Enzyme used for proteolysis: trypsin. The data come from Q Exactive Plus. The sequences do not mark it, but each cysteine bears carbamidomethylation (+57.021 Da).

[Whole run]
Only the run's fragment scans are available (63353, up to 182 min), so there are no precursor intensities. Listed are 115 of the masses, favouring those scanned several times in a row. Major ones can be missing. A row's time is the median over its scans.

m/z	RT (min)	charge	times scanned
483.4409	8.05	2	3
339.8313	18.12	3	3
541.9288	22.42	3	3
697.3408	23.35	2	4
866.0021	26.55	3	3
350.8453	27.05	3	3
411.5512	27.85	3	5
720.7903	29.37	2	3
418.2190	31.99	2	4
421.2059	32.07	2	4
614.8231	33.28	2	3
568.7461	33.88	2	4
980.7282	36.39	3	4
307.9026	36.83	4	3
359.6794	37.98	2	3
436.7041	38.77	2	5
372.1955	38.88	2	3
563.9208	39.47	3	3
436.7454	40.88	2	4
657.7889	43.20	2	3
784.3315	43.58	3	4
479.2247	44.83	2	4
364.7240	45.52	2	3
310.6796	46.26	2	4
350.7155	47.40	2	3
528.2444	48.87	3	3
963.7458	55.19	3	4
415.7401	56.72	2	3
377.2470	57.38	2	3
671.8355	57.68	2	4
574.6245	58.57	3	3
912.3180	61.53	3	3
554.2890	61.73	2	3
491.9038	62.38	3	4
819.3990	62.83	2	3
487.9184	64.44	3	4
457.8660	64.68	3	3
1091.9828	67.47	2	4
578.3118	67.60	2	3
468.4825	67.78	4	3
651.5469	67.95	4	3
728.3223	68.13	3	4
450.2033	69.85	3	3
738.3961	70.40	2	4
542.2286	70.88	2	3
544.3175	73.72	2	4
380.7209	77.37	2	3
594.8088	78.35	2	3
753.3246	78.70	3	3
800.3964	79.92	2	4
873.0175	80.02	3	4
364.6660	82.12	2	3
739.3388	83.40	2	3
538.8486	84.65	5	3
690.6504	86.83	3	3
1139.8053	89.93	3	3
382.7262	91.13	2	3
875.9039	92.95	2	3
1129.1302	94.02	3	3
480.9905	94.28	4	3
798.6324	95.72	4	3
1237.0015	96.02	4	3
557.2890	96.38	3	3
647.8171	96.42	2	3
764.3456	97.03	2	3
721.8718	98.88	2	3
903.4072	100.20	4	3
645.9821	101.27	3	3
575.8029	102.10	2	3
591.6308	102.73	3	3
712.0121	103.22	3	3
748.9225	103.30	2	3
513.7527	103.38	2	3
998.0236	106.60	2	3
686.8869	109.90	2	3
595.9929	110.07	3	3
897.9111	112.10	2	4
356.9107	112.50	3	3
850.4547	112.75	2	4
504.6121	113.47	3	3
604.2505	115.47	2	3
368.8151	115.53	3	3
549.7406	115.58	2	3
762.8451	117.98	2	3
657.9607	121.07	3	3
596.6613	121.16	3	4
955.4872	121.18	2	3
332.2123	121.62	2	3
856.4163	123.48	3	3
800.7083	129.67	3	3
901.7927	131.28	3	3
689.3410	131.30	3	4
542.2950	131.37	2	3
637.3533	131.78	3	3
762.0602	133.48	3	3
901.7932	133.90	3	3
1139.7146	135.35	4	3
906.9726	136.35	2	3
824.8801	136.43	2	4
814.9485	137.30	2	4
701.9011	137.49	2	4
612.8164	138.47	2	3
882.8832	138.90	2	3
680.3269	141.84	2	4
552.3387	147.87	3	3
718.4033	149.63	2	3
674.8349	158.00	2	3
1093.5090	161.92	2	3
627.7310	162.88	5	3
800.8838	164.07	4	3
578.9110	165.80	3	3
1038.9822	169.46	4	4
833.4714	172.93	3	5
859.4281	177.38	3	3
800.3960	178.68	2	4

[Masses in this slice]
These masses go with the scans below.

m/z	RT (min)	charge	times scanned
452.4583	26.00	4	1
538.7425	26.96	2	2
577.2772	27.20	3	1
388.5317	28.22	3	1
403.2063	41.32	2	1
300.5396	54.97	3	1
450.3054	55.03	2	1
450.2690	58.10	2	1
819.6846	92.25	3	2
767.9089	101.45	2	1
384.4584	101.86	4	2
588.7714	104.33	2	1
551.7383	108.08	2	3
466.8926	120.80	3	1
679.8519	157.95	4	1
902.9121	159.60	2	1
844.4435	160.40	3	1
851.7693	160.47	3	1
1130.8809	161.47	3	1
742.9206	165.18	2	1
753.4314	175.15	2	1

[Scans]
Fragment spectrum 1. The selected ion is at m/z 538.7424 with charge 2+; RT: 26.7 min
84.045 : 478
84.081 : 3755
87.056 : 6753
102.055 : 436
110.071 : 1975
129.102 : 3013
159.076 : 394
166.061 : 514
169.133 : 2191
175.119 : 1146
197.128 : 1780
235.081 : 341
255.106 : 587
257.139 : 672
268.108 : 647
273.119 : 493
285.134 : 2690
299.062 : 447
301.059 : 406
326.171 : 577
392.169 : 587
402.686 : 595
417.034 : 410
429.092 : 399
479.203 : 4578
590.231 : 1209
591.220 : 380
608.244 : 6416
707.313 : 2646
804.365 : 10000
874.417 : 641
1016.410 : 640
Sequence: ASNPVESGCR (0.99)
Fragment matches: {"y1": 175.12, "y3": 392.17, "y4": 479.20, "y5": 608.24, "y6": 707.31, "y7": 804.37, "y7(2+)": 402.69, "b2": 159.08, "b3": 273.12, "y5-H2O": 590.23, "y5-NH3": 591.22, "b3-H2O": 255.11, "internal PV-CO": 169.13, "internal PV": 197.13, "internal PVE": 326.17, "E-H2O immonium": 84.05, "N immonium": 87.06, "E immonium": 102.06}

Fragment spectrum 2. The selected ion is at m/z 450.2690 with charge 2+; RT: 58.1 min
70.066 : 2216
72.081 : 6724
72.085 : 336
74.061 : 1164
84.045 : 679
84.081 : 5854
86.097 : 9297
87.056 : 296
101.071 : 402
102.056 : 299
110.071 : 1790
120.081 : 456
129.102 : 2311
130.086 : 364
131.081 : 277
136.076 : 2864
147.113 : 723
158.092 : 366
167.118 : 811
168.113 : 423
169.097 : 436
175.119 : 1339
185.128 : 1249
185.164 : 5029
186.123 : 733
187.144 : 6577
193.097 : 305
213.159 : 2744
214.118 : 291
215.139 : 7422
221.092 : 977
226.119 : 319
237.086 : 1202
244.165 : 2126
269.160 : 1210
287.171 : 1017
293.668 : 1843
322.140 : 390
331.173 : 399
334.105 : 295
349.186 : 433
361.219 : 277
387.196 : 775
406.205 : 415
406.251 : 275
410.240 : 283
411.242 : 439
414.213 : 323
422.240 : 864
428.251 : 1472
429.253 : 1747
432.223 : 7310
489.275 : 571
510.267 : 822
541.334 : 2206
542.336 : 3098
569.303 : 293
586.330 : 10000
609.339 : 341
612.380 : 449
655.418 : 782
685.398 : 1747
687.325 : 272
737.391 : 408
Sequence: TLVPQVSR (0.99)
Fragment matches: {"y1": 175.12, "y3": 361.22, "y4": 489.28, "y5": 586.33, "y5(2+)": 293.67, "y6": 685.40, "b2": 215.14, "y1-NH3": 158.09, "y5-NH3": 569.30, "a1": 74.06, "a2": 187.14, "internal LV-CO": 185.16, "internal LV": 213.16, "internal PQ": 226.12, "P immonium": 70.07, "V immonium": 72.08, "Q-NH3 immonium": 84.05, "L/I immonium": 86.10, "Q immonium": 101.07}

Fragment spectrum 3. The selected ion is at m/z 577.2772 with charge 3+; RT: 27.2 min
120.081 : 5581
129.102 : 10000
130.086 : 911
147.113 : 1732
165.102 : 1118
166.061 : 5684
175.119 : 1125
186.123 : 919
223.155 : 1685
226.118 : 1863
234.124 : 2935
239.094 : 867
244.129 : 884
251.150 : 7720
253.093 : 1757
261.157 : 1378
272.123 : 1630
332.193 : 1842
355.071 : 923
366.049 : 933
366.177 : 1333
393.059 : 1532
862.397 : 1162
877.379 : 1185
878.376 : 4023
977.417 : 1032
Sequence: IHDTTGKDCQEIANK (0.99)
Fragment matches: {"y1": 147.11, "y2": 261.16, "y3": 332.19, "y7": 862.40, "b2": 251.15, "b3": 366.18, "y1-H2O": 129.10, "y1-NH3": 130.09, "y2-NH3": 244.13, "a2": 223.16}

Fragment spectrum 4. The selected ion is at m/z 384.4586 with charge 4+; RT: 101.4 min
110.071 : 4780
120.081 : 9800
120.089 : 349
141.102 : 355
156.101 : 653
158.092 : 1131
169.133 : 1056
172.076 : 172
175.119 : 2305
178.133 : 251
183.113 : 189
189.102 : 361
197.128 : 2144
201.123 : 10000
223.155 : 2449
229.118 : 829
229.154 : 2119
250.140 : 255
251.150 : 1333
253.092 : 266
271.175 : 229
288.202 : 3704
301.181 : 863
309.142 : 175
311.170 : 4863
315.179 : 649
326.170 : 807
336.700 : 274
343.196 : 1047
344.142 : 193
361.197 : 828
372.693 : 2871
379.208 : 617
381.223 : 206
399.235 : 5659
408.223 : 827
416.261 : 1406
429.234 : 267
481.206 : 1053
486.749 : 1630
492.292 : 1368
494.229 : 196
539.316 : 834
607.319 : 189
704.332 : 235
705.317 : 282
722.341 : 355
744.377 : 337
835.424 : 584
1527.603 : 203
Sequence: HIQLHDLDFQIR (0.99)
Fragment matches: {"y1": 175.12, "y2": 288.20, "y3": 416.26, "b2": 251.15, "b3": 379.21, "b4": 492.29, "b5(2+)": 315.18, "b6": 744.38, "b6(2+)": 372.69, "b7(2+)": 429.23, "b8(2+)": 486.75, "y1-NH3": 158.09, "y2-NH3": 271.18, "y3-NH3": 399.24, "b3-H2O": 361.20, "a2": 223.16, "internal DL-CO": 201.12, "internal DL": 229.12, "internal HD": 253.09, "internal DLD": 344.14, "internal HDLD": 481.21, "H immonium": 110.07, "F immonium": 120.08}

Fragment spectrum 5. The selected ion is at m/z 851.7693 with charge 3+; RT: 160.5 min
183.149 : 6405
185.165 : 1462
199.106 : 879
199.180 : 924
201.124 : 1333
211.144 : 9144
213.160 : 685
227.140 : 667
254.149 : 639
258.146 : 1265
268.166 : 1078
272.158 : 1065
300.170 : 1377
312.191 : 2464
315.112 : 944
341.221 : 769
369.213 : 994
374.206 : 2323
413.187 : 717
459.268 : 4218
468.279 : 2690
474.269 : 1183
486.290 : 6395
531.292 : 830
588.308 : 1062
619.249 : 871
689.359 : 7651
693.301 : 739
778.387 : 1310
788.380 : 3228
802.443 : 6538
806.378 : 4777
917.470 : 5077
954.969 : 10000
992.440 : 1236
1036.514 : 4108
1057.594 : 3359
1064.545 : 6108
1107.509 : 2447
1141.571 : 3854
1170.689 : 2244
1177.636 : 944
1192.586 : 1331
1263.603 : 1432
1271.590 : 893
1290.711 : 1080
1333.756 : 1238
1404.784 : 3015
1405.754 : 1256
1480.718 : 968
Sequence: AVTPLYPANQADIIFDITEGNLR plus a sodium ion in place of a proton (+21.982 Da), site not determined (0.90)
Fragment matches: {"y4": 459.27, "y5": 588.31, "y6": 689.36, "y7": 802.44, "y8": 917.47, "y9": 1064.55, "y10": 1177.64, "y11": 1290.71, "y17(2+)": 954.97, "y18(2+)": 1036.51, "y20(2+)": 1141.57, "b3": 272.16, "b4": 369.21, "b12": 1263.60, "y13-H2O": 1480.72, "b3-H2O": 254.15, "a4": 341.22, "internal PL-CO": 183.15, "internal TP": 199.11, "internal VT": 201.12, "internal PL": 211.14, "internal TPL": 312.19, "internal PLY": 374.21, "internal PANQAD(na)": 619.25}

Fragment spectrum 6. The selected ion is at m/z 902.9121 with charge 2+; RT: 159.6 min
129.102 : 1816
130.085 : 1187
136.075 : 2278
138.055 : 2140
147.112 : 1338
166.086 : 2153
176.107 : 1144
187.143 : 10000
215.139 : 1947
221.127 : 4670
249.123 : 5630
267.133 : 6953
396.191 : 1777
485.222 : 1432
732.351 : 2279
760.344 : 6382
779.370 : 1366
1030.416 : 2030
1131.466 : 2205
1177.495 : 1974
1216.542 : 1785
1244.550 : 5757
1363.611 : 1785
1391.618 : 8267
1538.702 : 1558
Sequence: TICTFHPNCLFFTF (0.99)
Fragment matches: {"y1": 166.09, "y2": 267.13, "b2": 215.14, "b6": 760.34, "b9": 1131.47, "b10": 1244.55, "b11": 1391.62, "b12": 1538.70, "y2-H2O": 249.12, "y3-H2O": 396.19, "a2": 187.14, "a6": 732.35}

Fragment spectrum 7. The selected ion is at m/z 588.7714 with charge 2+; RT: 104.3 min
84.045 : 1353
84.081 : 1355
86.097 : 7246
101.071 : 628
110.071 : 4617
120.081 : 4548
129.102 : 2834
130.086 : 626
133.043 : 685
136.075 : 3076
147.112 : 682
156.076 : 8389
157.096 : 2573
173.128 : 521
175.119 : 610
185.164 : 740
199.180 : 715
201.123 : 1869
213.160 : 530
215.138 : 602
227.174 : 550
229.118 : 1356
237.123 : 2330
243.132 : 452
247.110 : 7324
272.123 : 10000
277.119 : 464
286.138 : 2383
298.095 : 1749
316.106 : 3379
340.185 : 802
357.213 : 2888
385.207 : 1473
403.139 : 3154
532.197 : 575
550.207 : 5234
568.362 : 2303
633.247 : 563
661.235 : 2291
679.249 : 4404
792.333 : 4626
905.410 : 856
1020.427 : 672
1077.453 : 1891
Sequence: VGDLLEFSCH (0.99)
Fragment matches: {"y1": 156.08, "y2": 316.11, "y3": 403.14, "y4": 550.21, "y5": 679.25, "y6": 792.33, "y7": 905.41, "b2": 157.10, "b3": 272.12, "b4": 385.21, "y2-H2O": 298.10, "y4-H2O": 532.20, "y5-H2O": 661.24, "a2": 129.10, "a4": 357.21, "internal LL-CO": 199.18, "internal DL-CO": 201.12, "internal LE-CO": 215.14, "internal LL": 227.17, "internal DL": 229.12, "internal LE": 243.13, "internal EF": 277.12, "internal GDL": 286.14, "E-H2O immonium": 84.05, "L/I immonium": 86.10, "H immonium": 110.07, "F immonium": 120.08, "C(cam) immonium": 133.04}

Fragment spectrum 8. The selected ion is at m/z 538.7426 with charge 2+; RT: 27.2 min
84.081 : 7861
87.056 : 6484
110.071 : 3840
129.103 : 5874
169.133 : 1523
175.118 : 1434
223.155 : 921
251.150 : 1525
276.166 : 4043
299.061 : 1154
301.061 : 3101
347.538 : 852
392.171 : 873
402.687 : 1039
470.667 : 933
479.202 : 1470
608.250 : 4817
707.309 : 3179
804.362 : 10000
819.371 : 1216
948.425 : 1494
The same precursor as scan 1. Recurring here: scan 1's y1, y3, y4, y5, y6, y7 and y7(2+).
Sequence: ASNPVESGCR (0.99)
Fragment matches: {"y1": 175.12, "y3": 392.17, "y4": 479.20, "y5": 608.25, "y6": 707.31, "y7": 804.36, "y7(2+)": 402.69, "N immonium": 87.06}

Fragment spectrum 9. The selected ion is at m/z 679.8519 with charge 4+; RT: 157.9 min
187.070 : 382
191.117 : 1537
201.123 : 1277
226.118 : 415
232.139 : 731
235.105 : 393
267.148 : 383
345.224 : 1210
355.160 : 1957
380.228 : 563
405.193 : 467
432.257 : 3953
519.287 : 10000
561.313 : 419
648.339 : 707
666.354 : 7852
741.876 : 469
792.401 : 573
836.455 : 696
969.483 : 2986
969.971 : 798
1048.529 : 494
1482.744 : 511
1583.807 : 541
Sequence: AFWLDLSHNRLETPAEGLFSSLGR (0.90)
Fragment matches: {"y2": 232.14, "y3": 345.22, "y4": 432.26, "y5": 519.29, "y6": 666.35, "y8": 836.46, "b3": 405.19, "b12": 1482.74, "b12(2+)": 741.88, "b13": 1583.81, "b13(2+)": 792.40, "b17(2+)": 969.48, "y6-H2O": 648.34, "a2": 191.12, "internal EG": 187.07, "internal LS": 201.12, "internal FS": 235.11, "internal PAEG": 355.16}

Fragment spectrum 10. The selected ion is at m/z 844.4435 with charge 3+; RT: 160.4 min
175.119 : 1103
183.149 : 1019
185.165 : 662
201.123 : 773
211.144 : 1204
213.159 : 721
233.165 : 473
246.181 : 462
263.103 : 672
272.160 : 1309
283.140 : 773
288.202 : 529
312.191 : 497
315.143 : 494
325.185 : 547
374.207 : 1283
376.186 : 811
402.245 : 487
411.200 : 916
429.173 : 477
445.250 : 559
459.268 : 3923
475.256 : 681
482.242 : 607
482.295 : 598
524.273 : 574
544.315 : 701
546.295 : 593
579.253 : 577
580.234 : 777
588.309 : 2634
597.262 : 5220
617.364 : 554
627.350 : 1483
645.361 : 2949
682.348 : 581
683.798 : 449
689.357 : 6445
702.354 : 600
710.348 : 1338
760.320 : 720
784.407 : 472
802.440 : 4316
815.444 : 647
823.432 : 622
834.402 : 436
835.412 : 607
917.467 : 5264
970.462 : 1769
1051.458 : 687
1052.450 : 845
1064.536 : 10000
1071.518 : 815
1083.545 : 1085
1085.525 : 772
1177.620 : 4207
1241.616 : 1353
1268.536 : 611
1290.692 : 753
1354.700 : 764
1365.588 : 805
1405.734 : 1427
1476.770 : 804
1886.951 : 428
Compared with scan 5, this peptide measures about 21.98 Da lighter. The peaks in common include that scan's y4, y5, y6, y7, y8, y9, y10 and y11. Moved by the same mass: scan 5's b12 to 1241.62.
Sequence: AVTPLYPANQADIIFDITEGNLR (0.99)
Fragment matches: {"y1": 175.12, "y2": 288.20, "y3": 402.25, "y4": 459.27, "y5": 588.31, "y6": 689.36, "y7": 802.44, "y8": 917.47, "y9": 1064.54, "y10": 1177.62, "y11": 1290.69, "y12": 1405.73, "y13": 1476.77, "y17": 1886.95, "b3": 272.16, "b5": 482.30, "b6": 645.36, "b12": 1241.62, "b13": 1354.70, "b6-H2O": 627.35, "a6": 617.36, "internal PL-CO": 183.15, "internal VT": 201.12, "internal PL": 211.14, "internal FD": 263.10, "internal PAN": 283.14, "internal TPL": 312.19, "internal PLY": 374.21, "internal IFD": 376.19, "internal PANQ": 411.20, "internal NQAD": 429.17, "internal TPLY": 475.26, "internal PANQAD": 597.26}

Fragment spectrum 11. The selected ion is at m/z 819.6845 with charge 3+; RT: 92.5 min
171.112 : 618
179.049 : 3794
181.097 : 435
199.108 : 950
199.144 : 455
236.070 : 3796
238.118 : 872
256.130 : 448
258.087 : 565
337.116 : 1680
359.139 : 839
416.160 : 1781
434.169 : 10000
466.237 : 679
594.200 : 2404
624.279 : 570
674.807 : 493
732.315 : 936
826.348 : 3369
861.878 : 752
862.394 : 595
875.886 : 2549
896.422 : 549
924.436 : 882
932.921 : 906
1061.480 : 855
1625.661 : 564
Sequence: RPPDAGGCLHADTDMGVLCPTGC (0.99)
Fragment matches: {"y1": 179.05, "y2": 236.07, "y3": 337.12, "y4": 434.17, "y5": 594.20, "b4": 466.24, "b9": 924.44, "b10": 1061.48, "b12(2+)": 624.28, "b13(2+)": 674.81, "b14(2+)": 732.32, "b16(2+)": 826.35, "b17(2+)": 875.89, "y4-H2O": 416.16, "internal PT-CO": 171.11, "internal PT-H2O": 181.10, "internal PT": 199.11, "internal PTG-H2O": 238.12, "internal PTG": 256.13, "internal CPT": 359.14}

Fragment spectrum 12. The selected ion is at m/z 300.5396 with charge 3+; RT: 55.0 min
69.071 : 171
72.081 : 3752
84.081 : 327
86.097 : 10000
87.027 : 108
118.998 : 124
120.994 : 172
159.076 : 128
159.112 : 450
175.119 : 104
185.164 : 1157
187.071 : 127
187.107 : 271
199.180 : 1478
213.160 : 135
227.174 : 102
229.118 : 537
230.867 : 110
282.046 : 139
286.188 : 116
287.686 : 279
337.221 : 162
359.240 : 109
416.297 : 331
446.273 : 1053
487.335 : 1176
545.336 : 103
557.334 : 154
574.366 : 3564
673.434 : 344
Sequence: LIVSALRK (0.95)
Fragment matches: {"y3": 416.30, "y4": 487.34, "y5": 574.37, "y5(2+)": 287.69, "y6": 673.43, "y6(2+)": 337.22, "b2": 227.17, "y2-NH3": 286.19, "y5-NH3": 557.33, "a2": 199.18, "internal SA": 159.08, "internal VS-CO": 159.11, "internal IV-CO": 185.16, "internal VS": 187.11, "internal IV": 213.16, "V immonium": 72.08, "K-NH3 immonium": 84.08, "L/I immonium": 86.10}

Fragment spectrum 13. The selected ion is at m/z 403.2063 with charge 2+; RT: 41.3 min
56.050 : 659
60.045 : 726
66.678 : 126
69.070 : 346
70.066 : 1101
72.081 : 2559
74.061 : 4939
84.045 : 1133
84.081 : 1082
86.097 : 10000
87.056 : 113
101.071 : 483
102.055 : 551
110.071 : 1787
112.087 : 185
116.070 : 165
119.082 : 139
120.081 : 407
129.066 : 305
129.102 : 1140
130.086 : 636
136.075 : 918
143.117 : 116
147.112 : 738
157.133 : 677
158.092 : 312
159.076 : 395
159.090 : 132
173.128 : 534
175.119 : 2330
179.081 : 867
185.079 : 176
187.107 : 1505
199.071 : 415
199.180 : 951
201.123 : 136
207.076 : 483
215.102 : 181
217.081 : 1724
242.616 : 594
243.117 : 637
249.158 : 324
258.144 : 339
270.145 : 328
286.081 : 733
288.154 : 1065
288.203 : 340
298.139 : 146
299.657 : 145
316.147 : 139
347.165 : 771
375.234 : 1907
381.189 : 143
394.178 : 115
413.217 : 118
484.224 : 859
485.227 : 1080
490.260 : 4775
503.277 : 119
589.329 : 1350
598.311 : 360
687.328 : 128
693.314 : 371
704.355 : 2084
Sequence: DTVDSLR (0.75) / something unlisted (0.25)
Fragment matches: {"y1": 175.12, "y2": 288.20, "y3": 375.23, "y4": 490.26, "y5": 589.33, "b2": 217.08, "b3": 316.15, "y1-NH3": 158.09, "b2-H2O": 199.07, "b3-H2O": 298.14, "a3": 288.15, "internal TV-CO": 173.13, "internal VD-CO": 187.11, "internal TV": 201.12, "internal VD": 215.10, "S immonium": 60.05, "V immonium": 72.08, "T immonium": 74.06, "L/I immonium": 86.10, "R-NH3 immonium": 112.09}

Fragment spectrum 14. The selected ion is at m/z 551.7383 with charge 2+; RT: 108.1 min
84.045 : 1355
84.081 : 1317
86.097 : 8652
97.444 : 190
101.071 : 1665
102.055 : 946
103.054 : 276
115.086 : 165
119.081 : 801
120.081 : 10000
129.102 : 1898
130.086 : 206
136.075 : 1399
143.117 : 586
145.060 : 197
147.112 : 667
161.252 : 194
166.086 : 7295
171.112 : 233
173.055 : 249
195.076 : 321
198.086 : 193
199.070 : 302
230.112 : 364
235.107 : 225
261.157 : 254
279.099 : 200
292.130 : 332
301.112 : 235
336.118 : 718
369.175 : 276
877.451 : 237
Sequence: not identified

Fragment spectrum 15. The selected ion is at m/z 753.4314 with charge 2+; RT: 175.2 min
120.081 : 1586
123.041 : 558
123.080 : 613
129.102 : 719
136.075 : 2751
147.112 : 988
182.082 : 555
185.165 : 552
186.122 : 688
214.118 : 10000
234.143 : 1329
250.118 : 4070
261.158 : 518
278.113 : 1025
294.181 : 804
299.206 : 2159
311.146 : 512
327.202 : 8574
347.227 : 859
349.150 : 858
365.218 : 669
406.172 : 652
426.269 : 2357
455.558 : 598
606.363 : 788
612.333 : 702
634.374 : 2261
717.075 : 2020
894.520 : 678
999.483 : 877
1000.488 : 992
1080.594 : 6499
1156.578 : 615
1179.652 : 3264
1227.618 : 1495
Sequence: (carb)-GLLVGEFLSTVLSK (0.90)
Fragment matches: {"y1": 147.11, "y2": 234.14, "y3": 347.23, "y6": 634.37, "y8": 894.52, "y10": 1080.59, "y11": 1179.65, "b2": 214.12, "b3": 327.20, "b4": 426.27, "b6": 612.33, "y1-H2O": 129.10, "a2": 186.12, "a3": 299.21, "internal FL": 261.16, "F immonium": 120.08}

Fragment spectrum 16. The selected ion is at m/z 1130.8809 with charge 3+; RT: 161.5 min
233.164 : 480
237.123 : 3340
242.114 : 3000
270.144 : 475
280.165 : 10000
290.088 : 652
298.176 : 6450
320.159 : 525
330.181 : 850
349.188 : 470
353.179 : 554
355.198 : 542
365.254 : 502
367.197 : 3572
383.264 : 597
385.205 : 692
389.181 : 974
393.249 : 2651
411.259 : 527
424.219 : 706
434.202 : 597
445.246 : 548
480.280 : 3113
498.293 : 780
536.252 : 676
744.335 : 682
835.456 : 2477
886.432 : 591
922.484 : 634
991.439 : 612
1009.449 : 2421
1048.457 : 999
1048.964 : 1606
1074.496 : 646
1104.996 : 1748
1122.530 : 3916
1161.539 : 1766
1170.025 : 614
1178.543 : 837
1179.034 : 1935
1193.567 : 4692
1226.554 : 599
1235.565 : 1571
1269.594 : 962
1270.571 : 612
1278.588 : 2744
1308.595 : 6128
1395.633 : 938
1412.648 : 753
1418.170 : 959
Sequence: FATNFYQHLADSKNDNDNIFLSPLSISTAF (0.99)
Fragment matches: {"y2": 237.12, "y8": 835.46, "y9": 922.48, "b3": 320.16, "b4": 434.20, "b6": 744.34, "b8": 1009.45, "b9": 1122.53, "b10": 1193.57, "b11": 1308.60, "b12": 1395.63, "b17(2+)": 991.44, "b18(2+)": 1048.46, "b19(2+)": 1105.00, "b20(2+)": 1178.54, "b22(2+)": 1278.59, "b20-NH3(2+)": 1170.03, "b21-NH3(2+)": 1226.55, "b22-H2O(2+)": 1269.59, "b25-H2O(2+)": 1418.17, "internal LSP-H2O": 280.17, "internal LSP": 298.18, "internal SPLS": 385.21, "internal LSPL": 411.26, "internal FLSP": 445.25, "internal PLSIS": 498.29, "b18(2+) isotope": 1048.96, "b20(2+) isotope": 1179.03}

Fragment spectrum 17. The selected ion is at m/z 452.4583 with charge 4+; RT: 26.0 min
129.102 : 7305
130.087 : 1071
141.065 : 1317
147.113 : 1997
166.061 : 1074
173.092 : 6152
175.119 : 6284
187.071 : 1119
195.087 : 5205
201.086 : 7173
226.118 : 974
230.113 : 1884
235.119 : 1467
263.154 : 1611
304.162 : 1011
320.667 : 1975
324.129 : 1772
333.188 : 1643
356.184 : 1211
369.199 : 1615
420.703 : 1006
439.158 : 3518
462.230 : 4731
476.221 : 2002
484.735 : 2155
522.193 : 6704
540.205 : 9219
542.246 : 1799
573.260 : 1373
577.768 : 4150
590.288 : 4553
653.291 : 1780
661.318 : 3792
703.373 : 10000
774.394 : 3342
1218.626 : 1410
Sequence: GHEDTIADQEAN(deam)RHGR (0.99)
Fragment matches: {"y1": 175.12, "y3": 369.20, "y4(2+)": 263.15, "y5(2+)": 320.67, "y6(2+)": 356.18, "y7(2+)": 420.70, "y8(2+)": 484.74, "y9(2+)": 542.25, "y10(2+)": 577.77, "b2": 195.09, "b3": 324.13, "b4": 439.16, "b5": 540.21, "b6": 653.29, "y8-NH3(2+)": 476.22, "b5-H2O": 522.19, "internal EA-CO": 173.09, "internal AD": 187.07, "internal EA": 201.09}

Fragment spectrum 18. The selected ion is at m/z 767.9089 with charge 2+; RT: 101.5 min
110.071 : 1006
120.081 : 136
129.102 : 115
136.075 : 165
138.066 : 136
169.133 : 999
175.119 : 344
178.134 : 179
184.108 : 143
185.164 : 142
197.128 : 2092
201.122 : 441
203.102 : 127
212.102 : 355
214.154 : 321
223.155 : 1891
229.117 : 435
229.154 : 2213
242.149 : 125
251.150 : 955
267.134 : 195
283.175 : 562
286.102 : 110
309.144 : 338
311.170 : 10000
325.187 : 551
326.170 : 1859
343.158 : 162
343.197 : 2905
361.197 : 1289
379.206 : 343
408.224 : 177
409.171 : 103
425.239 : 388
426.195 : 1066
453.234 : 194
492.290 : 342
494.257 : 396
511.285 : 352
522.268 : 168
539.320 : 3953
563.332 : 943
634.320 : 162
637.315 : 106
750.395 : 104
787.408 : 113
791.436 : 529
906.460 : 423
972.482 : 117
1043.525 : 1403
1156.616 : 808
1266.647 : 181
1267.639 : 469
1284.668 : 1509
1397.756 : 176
The same neutral mass as scan 4, in a different charge state and at about the same time. The peaks in common include that scan's b2, b3, b4 and y1.
Sequence: HIQLHDLDFQIR (0.99)
Fragment matches: {"y1": 175.12, "y4": 563.33, "y6": 791.44, "y7": 906.46, "y8": 1043.53, "y8(2+)": 522.27, "y9": 1156.62, "y10": 1284.67, "y11": 1397.76, "b2": 251.15, "b3": 379.21, "b4": 492.29, "b8": 972.48, "y10-H2O": 1266.65, "y10-NH3": 1267.64, "y10-NH3(2+)": 634.32, "b3-H2O": 361.20, "a2": 223.16, "H immonium": 110.07, "F immonium": 120.08}

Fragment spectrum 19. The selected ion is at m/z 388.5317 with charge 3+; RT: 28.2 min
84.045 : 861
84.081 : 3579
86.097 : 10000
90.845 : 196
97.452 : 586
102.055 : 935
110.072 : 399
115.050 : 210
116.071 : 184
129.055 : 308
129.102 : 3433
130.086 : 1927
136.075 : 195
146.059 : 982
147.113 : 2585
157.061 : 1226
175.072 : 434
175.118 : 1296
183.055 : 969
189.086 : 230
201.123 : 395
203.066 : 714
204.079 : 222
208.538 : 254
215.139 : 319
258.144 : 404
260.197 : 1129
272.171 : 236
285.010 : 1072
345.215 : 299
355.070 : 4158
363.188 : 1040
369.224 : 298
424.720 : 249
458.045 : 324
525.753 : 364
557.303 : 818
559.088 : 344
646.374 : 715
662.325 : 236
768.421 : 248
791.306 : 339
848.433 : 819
Sequence: ISDSDKEELK (0.90)
Fragment matches: {"y1": 147.11, "y2": 260.20, "y5": 646.37, "y7": 848.43, "y7(2+)": 424.72, "y9(2+)": 525.75, "b2": 201.12, "y1-H2O": 129.10, "y1-NH3": 130.09, "E-H2O immonium": 84.05, "K-NH3 immonium": 84.08, "L/I immonium": 86.10, "E immonium": 102.06}

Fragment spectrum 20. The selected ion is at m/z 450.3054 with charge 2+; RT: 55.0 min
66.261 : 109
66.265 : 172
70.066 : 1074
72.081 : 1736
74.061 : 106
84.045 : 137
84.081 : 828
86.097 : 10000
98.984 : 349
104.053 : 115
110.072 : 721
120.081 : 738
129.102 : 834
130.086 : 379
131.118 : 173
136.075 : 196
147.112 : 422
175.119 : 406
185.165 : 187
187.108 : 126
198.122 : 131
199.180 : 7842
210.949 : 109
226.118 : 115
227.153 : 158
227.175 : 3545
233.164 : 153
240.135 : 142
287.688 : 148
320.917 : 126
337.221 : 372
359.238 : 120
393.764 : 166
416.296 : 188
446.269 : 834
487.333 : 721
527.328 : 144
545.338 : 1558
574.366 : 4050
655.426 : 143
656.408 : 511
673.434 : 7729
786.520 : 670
Same neutral mass as scan 12, at another charge and at about the same time. The peaks in common include scan 12's b2, y3, y4, y5, y5(2+), y6 and y6(2+).
Sequence: LIVSALRK (0.98)
Fragment matches: {"y1": 147.11, "y3": 416.30, "y4": 487.33, "y5": 574.37, "y5(2+)": 287.69, "y6": 673.43, "y6(2+)": 337.22, "y7": 786.52, "y7(2+)": 393.76, "b2": 227.18, "y1-H2O": 129.10, "y1-NH3": 130.09, "y6-H2O": 655.43, "y6-NH3": 656.41, "a2": 199.18, "internal VS": 187.11, "V immonium": 72.08, "K-NH3 immonium": 84.08, "L/I immonium": 86.10}

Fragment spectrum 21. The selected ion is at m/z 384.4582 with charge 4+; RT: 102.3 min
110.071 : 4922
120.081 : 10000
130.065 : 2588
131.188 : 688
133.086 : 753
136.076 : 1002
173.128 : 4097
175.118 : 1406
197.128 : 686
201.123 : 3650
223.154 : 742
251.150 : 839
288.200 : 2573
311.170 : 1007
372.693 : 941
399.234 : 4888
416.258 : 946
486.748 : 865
The same precursor as scan 4. The peaks in common include that scan's b2, b6(2+), b8(2+), y1, y2 and y3.
Sequence: HIQLHDLDFQIR (0.99)
Fragment matches: {"y1": 175.12, "y2": 288.20, "y3": 416.26, "b2": 251.15, "b6(2+)": 372.69, "b8(2+)": 486.75, "y3-NH3": 399.23, "a2": 223.15, "H immonium": 110.07, "F immonium": 120.08}

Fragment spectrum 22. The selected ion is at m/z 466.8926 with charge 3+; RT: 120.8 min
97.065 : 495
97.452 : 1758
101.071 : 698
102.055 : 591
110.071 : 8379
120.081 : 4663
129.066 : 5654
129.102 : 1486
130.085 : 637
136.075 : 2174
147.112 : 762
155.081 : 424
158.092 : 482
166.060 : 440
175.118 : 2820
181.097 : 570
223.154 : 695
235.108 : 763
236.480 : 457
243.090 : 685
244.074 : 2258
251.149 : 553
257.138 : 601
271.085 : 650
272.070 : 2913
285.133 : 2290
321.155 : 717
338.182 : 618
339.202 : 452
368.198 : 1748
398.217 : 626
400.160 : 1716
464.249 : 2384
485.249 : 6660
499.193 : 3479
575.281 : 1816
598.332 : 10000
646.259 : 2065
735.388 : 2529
Sequence: QCLDFHLFYR (0.99)
Fragment matches: {"y1": 175.12, "y2": 338.18, "y3": 485.25, "y4": 598.33, "y5": 735.39, "y5(2+)": 368.20, "y1-NH3": 158.09, "y2-NH3": 321.16, "b2-H2O": 271.09, "b2-NH3": 272.07, "b4-H2O": 499.19, "b5-H2O": 646.26, "a1": 101.07, "internal HL-CO": 223.15, "internal HL": 251.15, "internal FH-CO": 257.14, "internal FH": 285.13, "internal FHL": 398.22, "internal DFH": 400.16, "H immonium": 110.07, "F immonium": 120.08, "Y immonium": 136.08}

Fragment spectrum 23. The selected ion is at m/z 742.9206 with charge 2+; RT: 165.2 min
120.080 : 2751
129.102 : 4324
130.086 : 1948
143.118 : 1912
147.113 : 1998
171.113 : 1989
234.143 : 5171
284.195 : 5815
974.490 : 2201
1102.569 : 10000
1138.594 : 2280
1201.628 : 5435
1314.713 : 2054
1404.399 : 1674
Sequence: GLLVGEFLSTVLSK plus a sodium ion in place of a proton (+21.982 Da), site not determined (0.40) / something unlisted (0.60)
Fragment matches: {"y1": 147.11, "y2": 234.14, "y10": 1102.57, "y11": 1201.63, "y12": 1314.71, "b2": 171.11, "b3": 284.20, "b11": 1138.59, "y1-H2O": 129.10, "y1-NH3": 130.09, "a2": 143.12, "F immonium": 120.08}

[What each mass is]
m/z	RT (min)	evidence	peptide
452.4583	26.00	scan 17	GHEDTIADQEAN(deam)RHGR
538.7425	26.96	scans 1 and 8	ASNPVESGCR
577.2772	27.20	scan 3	IHDTTGKDCQEIANK
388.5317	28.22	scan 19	ISDSDKEELK
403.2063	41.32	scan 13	DTVDSLR (uncertain)
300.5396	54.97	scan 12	LIVSALRK
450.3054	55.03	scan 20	LIVSALRK
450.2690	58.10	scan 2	TLVPQVSR
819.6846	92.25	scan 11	RPPDAGGCLHADTDMGVLCPTGC
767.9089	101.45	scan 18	HIQLHDLDFQIR
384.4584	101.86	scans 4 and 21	HIQLHDLDFQIR
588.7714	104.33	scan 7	VGDLLEFSCH
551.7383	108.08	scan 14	not assigned
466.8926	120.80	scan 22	QCLDFHLFYR
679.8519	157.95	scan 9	AFWLDLSHNRLETPAEGLFSSLGR
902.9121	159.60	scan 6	TICTFHPNCLFFTF
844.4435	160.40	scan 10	AVTPLYPANQADIIFDITEGNLR
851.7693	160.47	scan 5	AVTPLYPANQADIIFDITEGNLR, carrying a sodium ion in place of a proton (+21.982 Da) at an undetermined site
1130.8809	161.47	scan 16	FATNFYQHLADSKNDNDNIFLSPLSISTAF
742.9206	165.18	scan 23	GLLVGEFLSTVLSK, carrying a sodium ion in place of a proton (+21.982 Da) at an undetermined site (only a guess)
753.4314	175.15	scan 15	(carb)-GLLVGEFLSTVLSK